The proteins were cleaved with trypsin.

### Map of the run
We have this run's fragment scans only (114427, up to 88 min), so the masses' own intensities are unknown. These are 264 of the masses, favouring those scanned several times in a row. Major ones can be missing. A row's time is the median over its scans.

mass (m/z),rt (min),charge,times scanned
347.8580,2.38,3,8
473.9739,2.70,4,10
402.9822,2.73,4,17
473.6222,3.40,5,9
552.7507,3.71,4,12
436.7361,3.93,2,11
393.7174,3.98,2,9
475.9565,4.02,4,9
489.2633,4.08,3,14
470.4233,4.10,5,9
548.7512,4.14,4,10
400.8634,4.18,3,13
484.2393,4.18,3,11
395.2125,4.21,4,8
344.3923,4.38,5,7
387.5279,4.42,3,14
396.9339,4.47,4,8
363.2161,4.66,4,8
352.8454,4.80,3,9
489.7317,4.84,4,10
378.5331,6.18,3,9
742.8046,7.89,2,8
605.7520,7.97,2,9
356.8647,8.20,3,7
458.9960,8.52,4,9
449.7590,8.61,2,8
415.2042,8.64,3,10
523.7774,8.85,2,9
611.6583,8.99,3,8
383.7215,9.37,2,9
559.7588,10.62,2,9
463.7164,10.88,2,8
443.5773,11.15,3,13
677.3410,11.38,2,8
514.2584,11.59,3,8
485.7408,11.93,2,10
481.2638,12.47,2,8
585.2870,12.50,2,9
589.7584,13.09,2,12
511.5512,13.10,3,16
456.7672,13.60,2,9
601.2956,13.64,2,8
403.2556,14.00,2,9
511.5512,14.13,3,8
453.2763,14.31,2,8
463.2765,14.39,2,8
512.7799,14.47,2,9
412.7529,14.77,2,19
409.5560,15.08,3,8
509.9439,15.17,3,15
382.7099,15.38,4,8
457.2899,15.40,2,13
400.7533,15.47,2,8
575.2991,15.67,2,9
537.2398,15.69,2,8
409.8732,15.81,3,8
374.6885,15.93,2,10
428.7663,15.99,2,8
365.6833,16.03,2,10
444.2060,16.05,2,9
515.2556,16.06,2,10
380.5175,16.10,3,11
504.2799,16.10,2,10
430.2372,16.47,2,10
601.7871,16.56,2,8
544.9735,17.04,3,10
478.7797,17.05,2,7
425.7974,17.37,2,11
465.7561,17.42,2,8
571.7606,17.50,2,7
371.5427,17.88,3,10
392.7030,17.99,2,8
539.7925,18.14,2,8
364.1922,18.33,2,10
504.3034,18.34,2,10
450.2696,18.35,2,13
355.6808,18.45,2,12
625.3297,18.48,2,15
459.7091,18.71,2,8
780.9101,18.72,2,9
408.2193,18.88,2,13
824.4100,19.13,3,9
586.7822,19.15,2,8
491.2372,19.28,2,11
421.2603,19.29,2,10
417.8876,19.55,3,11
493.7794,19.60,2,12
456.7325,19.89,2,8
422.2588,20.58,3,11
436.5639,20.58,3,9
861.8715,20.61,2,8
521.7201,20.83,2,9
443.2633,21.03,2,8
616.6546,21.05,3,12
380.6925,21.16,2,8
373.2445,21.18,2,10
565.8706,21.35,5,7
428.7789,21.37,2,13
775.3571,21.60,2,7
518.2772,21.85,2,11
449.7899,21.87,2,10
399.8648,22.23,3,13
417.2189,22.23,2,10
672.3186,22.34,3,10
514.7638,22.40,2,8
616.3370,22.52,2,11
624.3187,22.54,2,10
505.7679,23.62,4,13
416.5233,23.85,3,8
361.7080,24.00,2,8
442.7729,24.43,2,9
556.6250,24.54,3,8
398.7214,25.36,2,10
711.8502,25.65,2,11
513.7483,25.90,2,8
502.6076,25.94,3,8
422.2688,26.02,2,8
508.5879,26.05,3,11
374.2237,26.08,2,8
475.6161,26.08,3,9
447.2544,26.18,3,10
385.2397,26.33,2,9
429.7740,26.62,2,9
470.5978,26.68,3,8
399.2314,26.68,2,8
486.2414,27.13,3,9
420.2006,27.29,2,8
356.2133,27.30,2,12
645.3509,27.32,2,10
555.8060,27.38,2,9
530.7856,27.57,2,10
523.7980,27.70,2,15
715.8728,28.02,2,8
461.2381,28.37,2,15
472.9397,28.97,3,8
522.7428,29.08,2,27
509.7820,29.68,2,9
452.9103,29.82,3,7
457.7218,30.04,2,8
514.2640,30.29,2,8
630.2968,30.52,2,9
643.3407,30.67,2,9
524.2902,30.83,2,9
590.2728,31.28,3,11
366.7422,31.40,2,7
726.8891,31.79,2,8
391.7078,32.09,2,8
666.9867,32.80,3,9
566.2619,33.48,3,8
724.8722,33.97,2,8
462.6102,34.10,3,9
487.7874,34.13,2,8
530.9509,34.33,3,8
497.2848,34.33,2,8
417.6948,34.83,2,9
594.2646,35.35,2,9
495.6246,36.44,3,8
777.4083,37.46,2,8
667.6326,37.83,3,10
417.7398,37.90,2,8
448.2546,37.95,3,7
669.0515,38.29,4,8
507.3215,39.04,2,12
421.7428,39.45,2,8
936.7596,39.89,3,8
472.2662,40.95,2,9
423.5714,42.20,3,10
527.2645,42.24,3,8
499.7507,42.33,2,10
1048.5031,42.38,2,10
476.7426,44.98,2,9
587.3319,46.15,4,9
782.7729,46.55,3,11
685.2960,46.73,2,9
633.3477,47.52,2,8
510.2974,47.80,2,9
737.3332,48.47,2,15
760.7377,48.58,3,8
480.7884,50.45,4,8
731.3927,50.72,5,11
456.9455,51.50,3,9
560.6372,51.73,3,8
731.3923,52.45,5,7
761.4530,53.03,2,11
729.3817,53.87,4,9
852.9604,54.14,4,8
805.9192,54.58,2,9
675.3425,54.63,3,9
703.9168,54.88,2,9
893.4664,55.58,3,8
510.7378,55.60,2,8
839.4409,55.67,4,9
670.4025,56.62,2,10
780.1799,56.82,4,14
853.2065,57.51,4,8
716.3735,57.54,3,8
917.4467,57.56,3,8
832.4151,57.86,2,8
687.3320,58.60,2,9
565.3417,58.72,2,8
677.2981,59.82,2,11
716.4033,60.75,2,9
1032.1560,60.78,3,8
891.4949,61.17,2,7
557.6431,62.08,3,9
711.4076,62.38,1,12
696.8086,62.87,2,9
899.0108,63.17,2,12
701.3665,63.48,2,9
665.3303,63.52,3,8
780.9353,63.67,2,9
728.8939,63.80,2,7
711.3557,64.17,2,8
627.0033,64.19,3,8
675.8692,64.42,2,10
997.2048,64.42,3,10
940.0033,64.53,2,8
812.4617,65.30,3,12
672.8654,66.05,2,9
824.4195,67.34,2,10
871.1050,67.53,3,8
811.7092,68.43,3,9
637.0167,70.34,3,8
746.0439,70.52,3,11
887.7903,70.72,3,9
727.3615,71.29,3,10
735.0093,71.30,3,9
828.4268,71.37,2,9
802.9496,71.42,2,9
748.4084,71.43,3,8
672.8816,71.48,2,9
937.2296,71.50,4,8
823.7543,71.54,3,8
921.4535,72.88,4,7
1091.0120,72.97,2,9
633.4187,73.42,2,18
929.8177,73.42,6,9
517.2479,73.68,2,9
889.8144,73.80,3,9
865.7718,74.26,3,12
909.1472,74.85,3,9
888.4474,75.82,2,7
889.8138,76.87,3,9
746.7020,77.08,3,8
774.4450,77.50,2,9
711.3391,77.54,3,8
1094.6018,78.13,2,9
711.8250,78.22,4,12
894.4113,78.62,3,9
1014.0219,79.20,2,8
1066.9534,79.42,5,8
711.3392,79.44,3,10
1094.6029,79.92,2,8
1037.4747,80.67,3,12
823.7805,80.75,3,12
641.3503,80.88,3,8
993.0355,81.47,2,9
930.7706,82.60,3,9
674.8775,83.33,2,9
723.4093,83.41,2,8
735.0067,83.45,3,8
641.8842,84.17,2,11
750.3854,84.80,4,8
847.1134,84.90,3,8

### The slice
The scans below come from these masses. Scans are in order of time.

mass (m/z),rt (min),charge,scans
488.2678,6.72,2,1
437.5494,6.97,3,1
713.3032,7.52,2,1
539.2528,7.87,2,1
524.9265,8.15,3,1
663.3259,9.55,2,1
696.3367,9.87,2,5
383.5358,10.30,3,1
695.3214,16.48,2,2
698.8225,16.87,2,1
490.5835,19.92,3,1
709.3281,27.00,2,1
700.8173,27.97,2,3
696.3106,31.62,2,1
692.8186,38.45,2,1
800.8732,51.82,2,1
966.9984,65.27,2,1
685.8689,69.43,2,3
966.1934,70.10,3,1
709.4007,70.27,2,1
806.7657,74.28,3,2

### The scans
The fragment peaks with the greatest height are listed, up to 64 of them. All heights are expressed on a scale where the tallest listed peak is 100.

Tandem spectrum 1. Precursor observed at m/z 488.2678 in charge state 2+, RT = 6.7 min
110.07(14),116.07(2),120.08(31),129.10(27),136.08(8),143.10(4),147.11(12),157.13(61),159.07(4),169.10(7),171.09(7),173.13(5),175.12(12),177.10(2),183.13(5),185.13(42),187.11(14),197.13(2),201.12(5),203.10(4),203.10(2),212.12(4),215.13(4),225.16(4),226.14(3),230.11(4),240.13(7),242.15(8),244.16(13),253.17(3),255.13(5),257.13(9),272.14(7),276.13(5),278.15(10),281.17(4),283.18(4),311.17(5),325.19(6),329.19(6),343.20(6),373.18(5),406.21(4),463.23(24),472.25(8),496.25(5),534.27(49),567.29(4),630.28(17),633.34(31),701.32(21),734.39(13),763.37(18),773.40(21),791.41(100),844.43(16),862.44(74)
Peptide: IAGTVAGQMK
ID confidence: 0.99
Peak labels:
- 791.41: y8
- 862.44: y9
- 157.13: a2
- 534.27: y5
- 185.13: b2
- 633.34: y6
- 463.23: y4
- 773.40: y8-H2O
- 844.43: y9-H2O
- 734.39: y7
- 278.15: y2
- 242.15: b3
- 325.19: b4-H2O
- 201.12: int(TV)
- 173.13: int(TV-CO)
- 230.11: int(AGT)
- 406.21: y3

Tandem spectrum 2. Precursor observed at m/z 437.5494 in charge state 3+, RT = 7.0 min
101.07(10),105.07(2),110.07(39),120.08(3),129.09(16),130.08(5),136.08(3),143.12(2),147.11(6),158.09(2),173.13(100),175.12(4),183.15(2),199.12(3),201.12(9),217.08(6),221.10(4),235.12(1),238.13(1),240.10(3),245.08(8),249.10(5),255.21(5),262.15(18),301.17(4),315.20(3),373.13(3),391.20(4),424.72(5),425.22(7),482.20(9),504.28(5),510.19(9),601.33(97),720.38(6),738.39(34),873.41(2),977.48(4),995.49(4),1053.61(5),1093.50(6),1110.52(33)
Peptide: SIDEQHPLESR
ID confidence: 0.99
Peak labels:
- 173.13: a2
- 601.33: y5
- 110.07: imm. H
- 738.39: y6
- 1110.52: y9
- 262.15: y2
- 101.07: imm. Q
- 201.12: b2
- 510.19: int(DEQH)
- 425.22: y7-NH3++
- 217.08: int(ES)
- 720.38: y6-H2O
- 1093.50: y9-NH3
- 504.28: y4
- 424.72: y7-H2O++
- 977.48: y8-H2O
- 301.17: y5++
- 175.12: y1
- 391.20: y3
- 995.49: y8
- 373.13: int(DEQ)
- 158.09: y1-NH3
- 235.12: int(HP)

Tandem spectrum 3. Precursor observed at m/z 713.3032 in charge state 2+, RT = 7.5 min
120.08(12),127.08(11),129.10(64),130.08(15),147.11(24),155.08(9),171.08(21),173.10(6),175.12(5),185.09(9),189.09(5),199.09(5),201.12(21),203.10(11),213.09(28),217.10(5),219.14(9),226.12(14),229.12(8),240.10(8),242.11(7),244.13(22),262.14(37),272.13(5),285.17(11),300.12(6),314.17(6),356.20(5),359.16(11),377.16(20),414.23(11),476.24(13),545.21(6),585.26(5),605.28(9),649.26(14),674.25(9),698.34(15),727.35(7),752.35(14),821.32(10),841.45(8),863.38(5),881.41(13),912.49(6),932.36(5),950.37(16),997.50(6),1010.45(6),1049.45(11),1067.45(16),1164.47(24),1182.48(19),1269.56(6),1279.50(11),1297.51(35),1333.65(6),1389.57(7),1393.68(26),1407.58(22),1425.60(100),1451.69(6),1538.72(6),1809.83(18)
Peptide: KDDGEEFEVDDK
ID confidence: 0.99
Peak labels:
- 1425.60: parent
- 262.14: y2
- 1297.51: y11
- 1164.47: b10
- 244.13: b2
- 377.16: y3
- 1182.48: y10
- 950.37: b8
- 1067.45: y9
- 649.26: y11++
- 752.35: y6
- 226.12: b2-H2O
- 476.24: y4
- 120.08: imm. F
- 1279.50: b11
- 1049.45: b9
- 359.16: b3
- 821.32: b7
- 605.28: y5
- 1010.45: y8
- 545.21: b5
- 863.38: y7-H2O
- 932.36: b8-H2O

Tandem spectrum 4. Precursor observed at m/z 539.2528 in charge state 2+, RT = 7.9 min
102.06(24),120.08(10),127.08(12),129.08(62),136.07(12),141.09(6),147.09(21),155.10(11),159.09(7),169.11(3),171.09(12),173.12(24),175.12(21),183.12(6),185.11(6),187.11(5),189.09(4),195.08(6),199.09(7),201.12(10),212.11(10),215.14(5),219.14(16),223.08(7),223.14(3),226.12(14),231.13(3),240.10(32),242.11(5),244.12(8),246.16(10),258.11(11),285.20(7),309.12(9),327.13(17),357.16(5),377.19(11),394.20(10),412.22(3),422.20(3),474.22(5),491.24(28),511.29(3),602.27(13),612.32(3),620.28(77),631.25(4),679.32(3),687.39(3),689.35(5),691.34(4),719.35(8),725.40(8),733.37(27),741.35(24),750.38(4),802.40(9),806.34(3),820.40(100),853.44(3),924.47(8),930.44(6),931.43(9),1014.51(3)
Peptide: EQSIENMAR
ID confidence: 0.99
Peak labels:
- 820.40: y7
- 620.28: y5
- 240.10: b2-H2O
- 491.24: y4
- 733.37: y6
- 102.06: a1
- 175.12: y1
- 327.13: b3-H2O
- 602.27: y5-H2O
- 246.16: y2
- 931.43: y8-NH3
- 930.44: y8-H2O
- 474.22: y4-NH3

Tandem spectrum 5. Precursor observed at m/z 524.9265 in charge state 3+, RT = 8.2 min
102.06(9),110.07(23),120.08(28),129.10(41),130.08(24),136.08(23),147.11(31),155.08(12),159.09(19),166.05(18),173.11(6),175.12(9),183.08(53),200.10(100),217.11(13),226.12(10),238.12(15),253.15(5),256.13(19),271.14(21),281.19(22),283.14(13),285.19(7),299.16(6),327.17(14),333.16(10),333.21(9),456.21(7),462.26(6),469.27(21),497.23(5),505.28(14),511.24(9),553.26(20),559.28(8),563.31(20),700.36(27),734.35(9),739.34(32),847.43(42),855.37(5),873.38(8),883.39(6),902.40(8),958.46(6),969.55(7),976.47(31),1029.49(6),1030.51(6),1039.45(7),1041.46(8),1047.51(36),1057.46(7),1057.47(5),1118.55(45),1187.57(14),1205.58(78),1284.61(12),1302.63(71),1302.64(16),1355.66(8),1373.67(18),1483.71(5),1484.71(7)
Peptide: AQAPSAAEFHTESVK
ID confidence: 0.99
Peak labels:
- 200.10: b2
- 1205.58: y11
- 1302.63: y12
- 1118.55: y10
- 847.43: y7
- 1047.51: y9
- 976.47: y8
- 120.08: imm. F
- 700.36: y6
- 110.07: imm. H
- 271.14: b3
- 563.31: y5
- 256.13: int(APS)
- 1373.67: y13
- 238.12: int(APS-H2O)
- 1187.57: y11-H2O
- 327.17: int(APSA)
- 1284.61: y12-H2O
- 333.21: y3
- 102.06: imm. E
- 1355.66: y13-H2O
- 456.21: int(PSAAE)
- 1484.71: y14-NH3
- 958.46: y8-H2O
- 1029.49: y9-H2O
- 462.26: y4
- 497.23: b10-NH3++
- 1483.71: y14-H2O

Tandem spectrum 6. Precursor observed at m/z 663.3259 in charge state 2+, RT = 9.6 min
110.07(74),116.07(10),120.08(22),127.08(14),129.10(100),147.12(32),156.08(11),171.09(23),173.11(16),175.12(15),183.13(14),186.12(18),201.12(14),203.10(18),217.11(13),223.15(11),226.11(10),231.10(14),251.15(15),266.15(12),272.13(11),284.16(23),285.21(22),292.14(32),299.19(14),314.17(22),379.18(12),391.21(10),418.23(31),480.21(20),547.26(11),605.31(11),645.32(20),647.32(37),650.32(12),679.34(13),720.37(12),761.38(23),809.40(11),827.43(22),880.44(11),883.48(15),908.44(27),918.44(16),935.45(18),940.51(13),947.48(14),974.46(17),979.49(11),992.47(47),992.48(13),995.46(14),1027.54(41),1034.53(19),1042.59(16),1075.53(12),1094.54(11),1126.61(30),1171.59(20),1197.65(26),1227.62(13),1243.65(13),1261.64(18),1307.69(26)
Peptide: PGHVQQGGFPSSK
ID confidence: 0.90
Peak labels:
- 129.10: y1-H2O
- 110.07: imm. H
- 647.32: b6
- 292.14: b3
- 418.23: y4
- 908.44: b9
- 761.38: b8
- 120.08: imm. F
- 1171.59: y11
- 1034.53: y10
- 935.45: y9
- 918.44: y9-NH3
- 679.34: y7
- 880.44: a9
- 391.21: b4

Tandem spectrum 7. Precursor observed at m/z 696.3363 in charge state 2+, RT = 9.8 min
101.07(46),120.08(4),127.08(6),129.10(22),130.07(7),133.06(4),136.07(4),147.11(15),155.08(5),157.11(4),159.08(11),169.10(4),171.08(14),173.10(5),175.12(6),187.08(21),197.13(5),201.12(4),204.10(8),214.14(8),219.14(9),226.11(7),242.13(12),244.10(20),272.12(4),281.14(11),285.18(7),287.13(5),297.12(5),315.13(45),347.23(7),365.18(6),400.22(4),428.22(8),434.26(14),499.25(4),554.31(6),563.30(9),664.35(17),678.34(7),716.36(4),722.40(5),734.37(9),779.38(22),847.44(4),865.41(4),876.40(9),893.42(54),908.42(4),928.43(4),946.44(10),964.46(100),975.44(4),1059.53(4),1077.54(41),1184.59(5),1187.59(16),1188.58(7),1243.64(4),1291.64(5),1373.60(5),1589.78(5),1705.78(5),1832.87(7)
Peptide: ADQLANDTESSLK
ID confidence: 0.99
Peak labels:
- 964.46: y9
- 893.42: y8
- 101.07: imm. Q
- 315.13: b3
- 1077.54: y10
- 779.38: y7
- 664.35: y6
- 1187.59: y11-H2O
- 434.26: y4
- 946.44: y9-H2O
- 876.40: y8-NH3
- 563.30: y5
- 428.22: b4
- 347.23: y3
- 1188.58: y11-NH3
- 287.13: a3
- 499.25: b5
- 1059.53: y10-H2O

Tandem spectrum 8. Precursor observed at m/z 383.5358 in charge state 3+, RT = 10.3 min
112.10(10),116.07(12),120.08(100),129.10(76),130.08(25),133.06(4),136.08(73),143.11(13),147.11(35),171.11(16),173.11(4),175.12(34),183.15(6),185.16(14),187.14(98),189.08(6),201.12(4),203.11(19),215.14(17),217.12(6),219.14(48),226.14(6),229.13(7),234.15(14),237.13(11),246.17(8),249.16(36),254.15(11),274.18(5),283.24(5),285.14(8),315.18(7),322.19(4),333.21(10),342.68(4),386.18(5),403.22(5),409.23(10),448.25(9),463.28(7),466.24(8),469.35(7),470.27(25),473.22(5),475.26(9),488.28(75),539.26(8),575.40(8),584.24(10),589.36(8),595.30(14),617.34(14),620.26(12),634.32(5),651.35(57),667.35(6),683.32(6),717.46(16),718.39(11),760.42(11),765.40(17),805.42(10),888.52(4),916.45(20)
Peptide: TIESTFHVSK
ID confidence: 0.99
Peak labels:
- 120.08: imm. F
- 187.14: a2
- 147.11: y1
- 470.27: y4
- 916.45: y8-H2O
- 215.14: b2
- 234.15: y2
- 617.34: y5
- 718.39: y6
- 333.21: y3
- 805.42: y7
- 217.12: y2-NH3
- 403.22: y7++
- 386.18: int(TFH)
- 473.22: int(STFH)

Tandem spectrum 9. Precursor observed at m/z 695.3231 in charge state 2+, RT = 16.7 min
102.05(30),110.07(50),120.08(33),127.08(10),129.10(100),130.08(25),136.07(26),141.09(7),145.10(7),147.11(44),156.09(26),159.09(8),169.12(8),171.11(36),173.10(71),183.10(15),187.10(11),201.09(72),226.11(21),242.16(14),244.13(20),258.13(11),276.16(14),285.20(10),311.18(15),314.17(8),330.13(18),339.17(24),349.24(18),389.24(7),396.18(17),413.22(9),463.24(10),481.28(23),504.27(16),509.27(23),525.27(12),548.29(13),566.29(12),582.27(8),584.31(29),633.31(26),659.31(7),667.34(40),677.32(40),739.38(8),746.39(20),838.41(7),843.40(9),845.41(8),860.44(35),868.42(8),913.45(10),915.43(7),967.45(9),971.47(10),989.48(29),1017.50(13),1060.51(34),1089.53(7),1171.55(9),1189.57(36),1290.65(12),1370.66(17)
Peptide: AEEAENLEDIEK
ID confidence: 0.99
Peak labels:
- 147.11: y1
- 1189.57: y10
- 860.44: y7
- 1060.51: y9
- 102.05: imm. E
- 989.48: y8
- 633.31: y5
- 746.39: y6
- 330.13: b3
- 504.27: y4
- 276.16: y2
- 971.47: y8-H2O
- 843.40: y7-NH3
- 1171.55: y10-H2O
- 389.24: y3

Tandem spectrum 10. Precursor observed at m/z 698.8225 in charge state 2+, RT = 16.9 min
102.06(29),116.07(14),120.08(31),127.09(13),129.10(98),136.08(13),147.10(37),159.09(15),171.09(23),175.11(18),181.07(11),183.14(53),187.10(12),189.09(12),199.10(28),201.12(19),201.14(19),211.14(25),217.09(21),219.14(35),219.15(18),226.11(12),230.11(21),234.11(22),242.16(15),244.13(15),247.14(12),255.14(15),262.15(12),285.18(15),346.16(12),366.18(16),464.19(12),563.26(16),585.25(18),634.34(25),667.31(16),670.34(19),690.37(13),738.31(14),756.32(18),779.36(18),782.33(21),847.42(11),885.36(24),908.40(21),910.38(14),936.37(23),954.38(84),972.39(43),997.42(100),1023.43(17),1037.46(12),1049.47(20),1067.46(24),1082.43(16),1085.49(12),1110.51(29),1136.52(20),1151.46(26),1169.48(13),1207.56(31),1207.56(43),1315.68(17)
Peptide: STPLSQDEFESR at M+1
ID confidence: 0.99
Peak labels:
- 997.42: y8
- 1207.56: y10
- 120.08: imm. F
- 102.06: imm. E
- 1110.51: y9
- 782.33: y6
- 667.31: y5
- 910.38: y7
- 189.09: b2

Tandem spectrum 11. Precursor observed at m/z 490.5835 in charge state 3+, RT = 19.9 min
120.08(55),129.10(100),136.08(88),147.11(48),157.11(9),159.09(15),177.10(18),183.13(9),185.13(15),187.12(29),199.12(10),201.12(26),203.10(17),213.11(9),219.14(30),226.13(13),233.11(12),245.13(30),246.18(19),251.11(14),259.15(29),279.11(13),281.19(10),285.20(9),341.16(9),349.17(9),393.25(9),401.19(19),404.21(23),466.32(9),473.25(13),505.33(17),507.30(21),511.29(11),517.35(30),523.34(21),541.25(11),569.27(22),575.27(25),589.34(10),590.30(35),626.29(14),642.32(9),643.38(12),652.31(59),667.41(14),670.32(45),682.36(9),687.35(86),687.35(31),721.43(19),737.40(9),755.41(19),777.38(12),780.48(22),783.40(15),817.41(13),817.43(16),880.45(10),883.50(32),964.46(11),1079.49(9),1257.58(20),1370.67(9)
Peptide: ERDPATLPWGAEK
ID confidence: 0.90
Peak labels:
- 687.35: y6
- 652.31: b6-H2O
- 670.32: b6
- 590.30: y5
- 404.21: y4
- 569.27: b5
- 755.41: a7
- 159.09: imm. W
- 783.40: b7
- 880.45: b8
- 642.32: a6

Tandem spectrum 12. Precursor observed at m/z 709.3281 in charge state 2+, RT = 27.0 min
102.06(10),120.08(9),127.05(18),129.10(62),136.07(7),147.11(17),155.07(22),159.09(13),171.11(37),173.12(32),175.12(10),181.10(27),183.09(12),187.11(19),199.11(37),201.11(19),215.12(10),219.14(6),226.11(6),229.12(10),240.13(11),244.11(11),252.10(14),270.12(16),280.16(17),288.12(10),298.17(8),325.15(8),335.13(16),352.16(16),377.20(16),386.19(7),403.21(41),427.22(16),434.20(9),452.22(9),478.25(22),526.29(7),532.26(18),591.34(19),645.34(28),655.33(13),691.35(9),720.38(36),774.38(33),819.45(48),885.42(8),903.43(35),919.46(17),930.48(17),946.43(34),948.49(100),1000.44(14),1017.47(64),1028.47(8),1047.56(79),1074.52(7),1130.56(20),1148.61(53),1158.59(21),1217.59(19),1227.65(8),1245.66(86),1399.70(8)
Peptide: EASLNEELEPMR
ID confidence: 0.90
Peak labels:
- 1017.47: y8
- 403.21: y3
- 903.43: y7
- 774.38: y6
- 645.34: y5
- 1130.56: y9
- 1217.59: y10
- 532.26: y4
- 1000.44: y8-NH3
- 102.06: a1
- 175.12: y1
- 288.12: b3
- 452.22: y7++
- 885.42: y7-H2O
- 386.19: y3-NH3

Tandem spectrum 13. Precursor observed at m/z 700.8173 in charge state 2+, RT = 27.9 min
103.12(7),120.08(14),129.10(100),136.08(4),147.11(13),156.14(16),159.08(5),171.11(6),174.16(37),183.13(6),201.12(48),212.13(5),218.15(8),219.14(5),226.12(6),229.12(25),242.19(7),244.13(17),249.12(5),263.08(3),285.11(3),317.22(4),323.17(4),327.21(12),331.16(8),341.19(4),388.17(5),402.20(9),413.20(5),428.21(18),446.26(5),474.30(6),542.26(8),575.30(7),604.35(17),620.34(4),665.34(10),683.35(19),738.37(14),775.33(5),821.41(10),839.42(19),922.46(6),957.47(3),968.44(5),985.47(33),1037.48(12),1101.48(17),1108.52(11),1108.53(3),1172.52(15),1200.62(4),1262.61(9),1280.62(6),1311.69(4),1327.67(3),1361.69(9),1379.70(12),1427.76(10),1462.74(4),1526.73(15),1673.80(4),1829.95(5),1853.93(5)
Peptide: DLADM(ox)TYEEVAK
ID confidence: 0.99
Peak labels:
- 129.10: y1-H2O
- 201.12: a2
- 229.12: b2
- 839.42: y7
- 1101.48: y9
- 1172.52: y10
- 738.37: y6
- 1037.48: y9-CH4SO
- 1108.52: y10-CH4SO
- 218.15: y2
- 575.30: y5
- 922.46: y8-CH4SO
- 446.26: y4
- 968.44: y8-H2O
- 136.08: imm. Y
- 317.22: y3

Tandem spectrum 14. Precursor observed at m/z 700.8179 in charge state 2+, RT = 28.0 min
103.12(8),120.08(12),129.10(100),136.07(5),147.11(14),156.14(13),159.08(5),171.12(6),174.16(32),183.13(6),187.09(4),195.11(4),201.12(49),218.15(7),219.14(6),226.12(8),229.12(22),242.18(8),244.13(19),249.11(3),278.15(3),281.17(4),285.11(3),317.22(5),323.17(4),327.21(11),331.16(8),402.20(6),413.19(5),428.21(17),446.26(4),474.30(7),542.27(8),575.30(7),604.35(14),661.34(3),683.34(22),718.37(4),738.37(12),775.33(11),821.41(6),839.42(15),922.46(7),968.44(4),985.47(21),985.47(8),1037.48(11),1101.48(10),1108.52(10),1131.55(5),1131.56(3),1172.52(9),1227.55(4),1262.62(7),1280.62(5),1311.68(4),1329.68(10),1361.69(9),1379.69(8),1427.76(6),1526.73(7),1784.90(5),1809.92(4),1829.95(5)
The same precursor as scan 13 and at about the same time. Recurring here: scan 13's y2, y3, y4, y5, y6, y7, y9 and y10.
Peptide: DLADM(ox)TYEEVAK
ID confidence: 0.99
Peak labels:
- 129.10: y1-H2O
- 201.12: a2
- 229.12: b2
- 839.42: y7
- 738.37: y6
- 1037.48: y9-CH4SO
- 1101.48: y9
- 1108.52: y10-CH4SO
- 1172.52: y10
- 218.15: y2
- 575.30: y5
- 922.46: y8-CH4SO
- 821.41: y7-H2O
- 317.22: y3
- 136.07: imm. Y
- 446.26: y4
- 968.44: y8-H2O

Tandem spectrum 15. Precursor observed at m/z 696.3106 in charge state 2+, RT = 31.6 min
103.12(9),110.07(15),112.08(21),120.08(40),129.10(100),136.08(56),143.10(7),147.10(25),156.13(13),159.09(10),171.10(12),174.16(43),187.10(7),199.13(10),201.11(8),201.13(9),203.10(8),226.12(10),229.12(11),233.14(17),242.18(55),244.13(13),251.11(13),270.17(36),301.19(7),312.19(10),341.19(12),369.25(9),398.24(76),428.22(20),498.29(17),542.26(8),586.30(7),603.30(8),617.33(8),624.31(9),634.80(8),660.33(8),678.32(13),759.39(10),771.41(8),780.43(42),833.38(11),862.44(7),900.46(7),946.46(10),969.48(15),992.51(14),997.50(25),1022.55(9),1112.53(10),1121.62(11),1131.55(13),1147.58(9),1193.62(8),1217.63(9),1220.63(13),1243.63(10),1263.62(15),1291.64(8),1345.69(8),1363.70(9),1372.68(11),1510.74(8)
Peptide: YDDPENSFYLK at M+1
ID confidence: 0.75
Other contenders: another sequence or form - 0.25
Peak labels:
- 129.10: y1-H2O
- 136.08: imm. Y
- 120.08: imm. F
- 997.50: y8
- 1112.53: y9
- 771.41: y6
- 900.46: y7

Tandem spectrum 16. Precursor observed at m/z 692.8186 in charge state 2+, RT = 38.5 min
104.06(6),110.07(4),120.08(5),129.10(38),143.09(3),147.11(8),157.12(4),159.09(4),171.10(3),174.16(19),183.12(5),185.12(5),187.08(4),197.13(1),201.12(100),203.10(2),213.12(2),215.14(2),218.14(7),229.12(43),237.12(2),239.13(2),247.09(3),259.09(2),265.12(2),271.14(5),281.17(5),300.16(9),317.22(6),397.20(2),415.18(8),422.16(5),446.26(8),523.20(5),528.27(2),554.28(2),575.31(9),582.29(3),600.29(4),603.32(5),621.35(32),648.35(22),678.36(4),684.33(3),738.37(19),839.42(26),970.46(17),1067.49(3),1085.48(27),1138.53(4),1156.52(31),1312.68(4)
Relative to scan 13, the neutral mass is about 16.00 Da lighter. Shared peaks include scan 13's b2, y3, y4, y5, y6 and y7. Shifted by that mass: that scan's y9 to 1085.48, y10 to 1156.52.
Peptide: DLADMTYEEVAK
ID confidence: 0.99
Peak labels:
- 201.12: a2
- 229.12: b2
- 129.10: y1-H2O
- 1156.52: y10
- 1085.48: y9
- 839.42: y7
- 738.37: y6
- 970.46: y8
- 575.31: y5
- 300.16: b3
- 415.18: b4
- 446.26: y4
- 317.22: y3
- 523.20: int(TYEE)
- 422.16: int(YEE)
- 259.09: int(EE)
- 265.12: int(TY)
- 237.12: int(TY-CO)

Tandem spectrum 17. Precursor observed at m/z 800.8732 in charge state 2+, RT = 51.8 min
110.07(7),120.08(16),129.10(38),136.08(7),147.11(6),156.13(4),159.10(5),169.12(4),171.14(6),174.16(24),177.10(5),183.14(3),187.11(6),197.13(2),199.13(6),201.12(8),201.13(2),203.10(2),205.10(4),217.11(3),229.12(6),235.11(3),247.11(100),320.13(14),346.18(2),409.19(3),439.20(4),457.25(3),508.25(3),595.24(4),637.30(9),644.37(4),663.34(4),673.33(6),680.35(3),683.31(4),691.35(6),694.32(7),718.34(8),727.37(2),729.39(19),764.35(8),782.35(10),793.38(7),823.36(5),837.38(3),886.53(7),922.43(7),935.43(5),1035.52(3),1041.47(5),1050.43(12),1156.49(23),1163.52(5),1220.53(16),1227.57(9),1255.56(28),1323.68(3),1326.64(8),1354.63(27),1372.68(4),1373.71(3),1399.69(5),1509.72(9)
Peptide: GFDIEGVEGHDVVPM
ID confidence: 0.99
Peak labels:
- 247.11: y2
- 1255.56: b12
- 1354.63: b13
- 1156.49: b11
- 120.08: imm. F
- 320.13: b3
- 1227.57: a12
- 718.34: b7
- 1326.64: a13
- 110.07: imm. H
- 1041.47: b10
- 177.10: a2
- 205.10: b2
- 409.19: int(GHDV)
- 197.13: int(VP)
- 346.18: y3

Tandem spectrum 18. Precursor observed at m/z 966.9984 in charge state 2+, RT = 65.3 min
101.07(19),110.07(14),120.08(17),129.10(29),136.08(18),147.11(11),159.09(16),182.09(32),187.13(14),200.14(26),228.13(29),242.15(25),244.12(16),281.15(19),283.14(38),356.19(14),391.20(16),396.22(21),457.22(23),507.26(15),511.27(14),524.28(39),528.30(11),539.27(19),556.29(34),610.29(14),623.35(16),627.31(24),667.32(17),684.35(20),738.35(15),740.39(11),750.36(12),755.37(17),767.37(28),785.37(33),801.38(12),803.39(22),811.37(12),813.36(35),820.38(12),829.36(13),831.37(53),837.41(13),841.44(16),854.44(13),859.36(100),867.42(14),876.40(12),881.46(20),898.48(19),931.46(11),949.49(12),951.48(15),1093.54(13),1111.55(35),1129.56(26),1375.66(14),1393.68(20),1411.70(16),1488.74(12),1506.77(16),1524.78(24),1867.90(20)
Peptide: WGVNVQTLSGSPANLQVY
ID confidence: 0.90
Peak labels:
- 524.28: int(PANLQ)
- 283.14: int(PAN)
- 1111.55: b11-H2O
- 556.29: b5
- 1129.56: b11
- 1524.78: b15
- 457.22: b4
- 396.22: int(PANL)
- 684.35: b6
- 1393.68: b14-H2O
- 881.46: b8-NH3
- 281.15: y2
- 539.27: b5-NH3
- 898.48: b8
- 101.07: imm. Q
- 136.08: imm. Y
- 667.32: b6-NH3
- 159.09: imm. W
- 623.35: int(PANLQV)
- 1506.77: b15-H2O
- 1411.70: b14
- 391.20: y3-H2O
- 356.19: int(NLQ)
- 931.46: y9-NH3

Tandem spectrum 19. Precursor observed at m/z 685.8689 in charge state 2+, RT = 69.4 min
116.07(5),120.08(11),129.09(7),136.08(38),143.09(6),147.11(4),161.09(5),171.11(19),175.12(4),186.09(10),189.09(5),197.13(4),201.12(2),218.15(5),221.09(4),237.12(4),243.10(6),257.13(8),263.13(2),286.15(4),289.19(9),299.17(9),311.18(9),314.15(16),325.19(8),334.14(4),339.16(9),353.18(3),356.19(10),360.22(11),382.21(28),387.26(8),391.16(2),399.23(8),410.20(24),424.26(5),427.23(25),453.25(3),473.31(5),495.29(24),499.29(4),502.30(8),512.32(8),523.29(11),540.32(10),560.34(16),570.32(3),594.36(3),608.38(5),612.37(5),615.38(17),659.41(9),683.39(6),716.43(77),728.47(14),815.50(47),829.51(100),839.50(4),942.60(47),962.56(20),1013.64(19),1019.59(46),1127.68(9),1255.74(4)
Peptide: STYGFSILDIVR
ID confidence: 0.99
Peak labels:
- 815.50: y7
- 1019.59: y9
- 136.08: imm. Y
- 962.56: y8
- 615.38: y5
- 728.47: y6
- 120.08: imm. F
- 502.30: y4
- 161.09: a2
- 189.09: b2
- 175.12: y1
- 334.14: b3-H2O
- 391.16: b4-H2O
Probable second peptide in the scan: LGANAILGVSLAAAK/2 at m/z 684.91, with y1 147.11, y2 218.15, y3 289.19, b4 356.19, y4 360.22, b5 427.23, y5 473.31, b6 540.32, y6 560.34, y7 659.41, y8 716.43, y9 829.51, y10 942.60, y11 1013.64, y12 1127.68, y14 1255.74

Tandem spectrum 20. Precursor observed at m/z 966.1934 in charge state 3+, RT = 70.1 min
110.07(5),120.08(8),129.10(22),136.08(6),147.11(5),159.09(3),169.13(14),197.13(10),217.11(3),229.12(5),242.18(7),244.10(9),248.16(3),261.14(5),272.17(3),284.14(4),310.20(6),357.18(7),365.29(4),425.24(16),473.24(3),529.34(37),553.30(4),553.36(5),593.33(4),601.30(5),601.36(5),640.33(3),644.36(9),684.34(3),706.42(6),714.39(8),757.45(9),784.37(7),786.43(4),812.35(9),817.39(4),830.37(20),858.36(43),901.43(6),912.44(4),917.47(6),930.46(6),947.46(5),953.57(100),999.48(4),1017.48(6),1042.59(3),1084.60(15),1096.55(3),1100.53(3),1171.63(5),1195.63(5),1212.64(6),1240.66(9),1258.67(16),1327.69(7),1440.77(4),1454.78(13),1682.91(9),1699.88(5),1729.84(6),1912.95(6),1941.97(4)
Peptide: LKPVFEQLSESPVLDQMPVIDPALTK at M+2
ID confidence: 0.99
Peak labels:
- 953.57: y9
- 529.34: y5
- 1258.67: b11
- 1084.60: y10
- 1454.78: b13
- 197.13: int(PV)
- 1682.91: b15
- 757.45: y7
- 644.36: y6
- 1240.66: b11-H2O
- 120.08: imm. F
- 1327.69: y12
- 357.18: int(LDQ)
- 1171.63: b10
- 147.11: y1
- 1195.63: y11-NH3
- 1440.77: y13
- 593.33: int(PVIDPA)
- 553.30: int(PVLDQ)
- 1941.97: b17
- 1042.59: b9
- 248.16: y2
- 473.24: int(PVFE)
- 684.34: int(PVLDQM)

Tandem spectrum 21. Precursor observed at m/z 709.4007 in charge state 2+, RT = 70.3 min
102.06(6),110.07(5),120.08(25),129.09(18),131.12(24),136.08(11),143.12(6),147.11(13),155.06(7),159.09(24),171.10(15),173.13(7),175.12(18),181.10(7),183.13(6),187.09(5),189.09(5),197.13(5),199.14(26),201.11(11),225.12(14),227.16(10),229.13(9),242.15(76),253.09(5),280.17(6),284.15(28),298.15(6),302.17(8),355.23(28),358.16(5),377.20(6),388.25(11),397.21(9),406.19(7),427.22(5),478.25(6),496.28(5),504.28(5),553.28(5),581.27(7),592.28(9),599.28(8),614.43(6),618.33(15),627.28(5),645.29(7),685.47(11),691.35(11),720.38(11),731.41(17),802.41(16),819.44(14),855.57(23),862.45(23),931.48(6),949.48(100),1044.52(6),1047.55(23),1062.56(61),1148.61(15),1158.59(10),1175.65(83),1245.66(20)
Peptide: LQLLSMLNLTDR at M+1
ID confidence: 0.99
Peak labels:
- 949.48: y8
- 1175.65: y10
- 242.15: b2
- 1062.56: y9
- 355.23: b3
- 862.45: y7
- 175.12: y1
- 731.41: y6
- 618.33: y5
- 225.12: b2-NH3
- 931.48: y8-H2O
- 504.28: y4

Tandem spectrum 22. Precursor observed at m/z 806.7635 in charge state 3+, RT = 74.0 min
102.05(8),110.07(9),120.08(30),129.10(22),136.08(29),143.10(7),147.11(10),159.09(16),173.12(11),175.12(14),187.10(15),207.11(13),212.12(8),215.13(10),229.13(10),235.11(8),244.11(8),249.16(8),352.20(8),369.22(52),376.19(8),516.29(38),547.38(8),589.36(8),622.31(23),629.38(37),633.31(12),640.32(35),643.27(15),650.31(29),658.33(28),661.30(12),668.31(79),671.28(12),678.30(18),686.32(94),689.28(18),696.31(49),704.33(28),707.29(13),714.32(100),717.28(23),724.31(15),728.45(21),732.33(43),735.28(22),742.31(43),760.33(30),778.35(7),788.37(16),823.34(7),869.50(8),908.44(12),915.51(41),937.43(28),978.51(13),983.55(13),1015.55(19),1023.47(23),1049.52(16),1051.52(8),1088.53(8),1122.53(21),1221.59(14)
Peptide: KTLGEGLGINLTVVDAADEFLDK
ID confidence: 0.90
Peak labels:
- 120.08: imm. F
- 1023.47: y9
- 129.10: y1-H2O
- 1122.53: y10
- 1221.59: y11
- 983.55: b10
- 908.44: y8
- 147.11: y1
- 102.05: imm. E
- 869.50: b9

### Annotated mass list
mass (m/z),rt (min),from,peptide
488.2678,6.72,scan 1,IAGTVAGQMK
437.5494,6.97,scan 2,SIDEQHPLESR
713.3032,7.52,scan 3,KDDGEEFEVDDK
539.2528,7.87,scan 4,EQSIENMAR
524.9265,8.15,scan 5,AQAPSAAEFHTESVK
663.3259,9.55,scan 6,PGHVQQGGFPSSK
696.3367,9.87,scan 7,ADQLANDTESSLK
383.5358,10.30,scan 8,TIESTFHVSK
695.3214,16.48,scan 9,AEEAENLEDIEK
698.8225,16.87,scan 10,STPLSQDEFESR at M+1
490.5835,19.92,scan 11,ERDPATLPWGAEK
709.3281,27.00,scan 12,EASLNEELEPMR
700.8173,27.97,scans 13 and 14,DLADM(ox)TYEEVAK
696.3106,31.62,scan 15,YDDPENSFYLK at M+1 (uncertain)
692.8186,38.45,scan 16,DLADMTYEEVAK
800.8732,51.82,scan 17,GFDIEGVEGHDVVPM
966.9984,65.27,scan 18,WGVNVQTLSGSPANLQVY
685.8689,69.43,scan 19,STYGFSILDIVR
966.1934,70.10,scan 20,LKPVFEQLSESPVLDQMPVIDPALTK at M+2
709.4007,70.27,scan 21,LQLLSMLNLTDR at M+1
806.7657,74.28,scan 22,KTLGEGLGINLTVVDAADEFLDK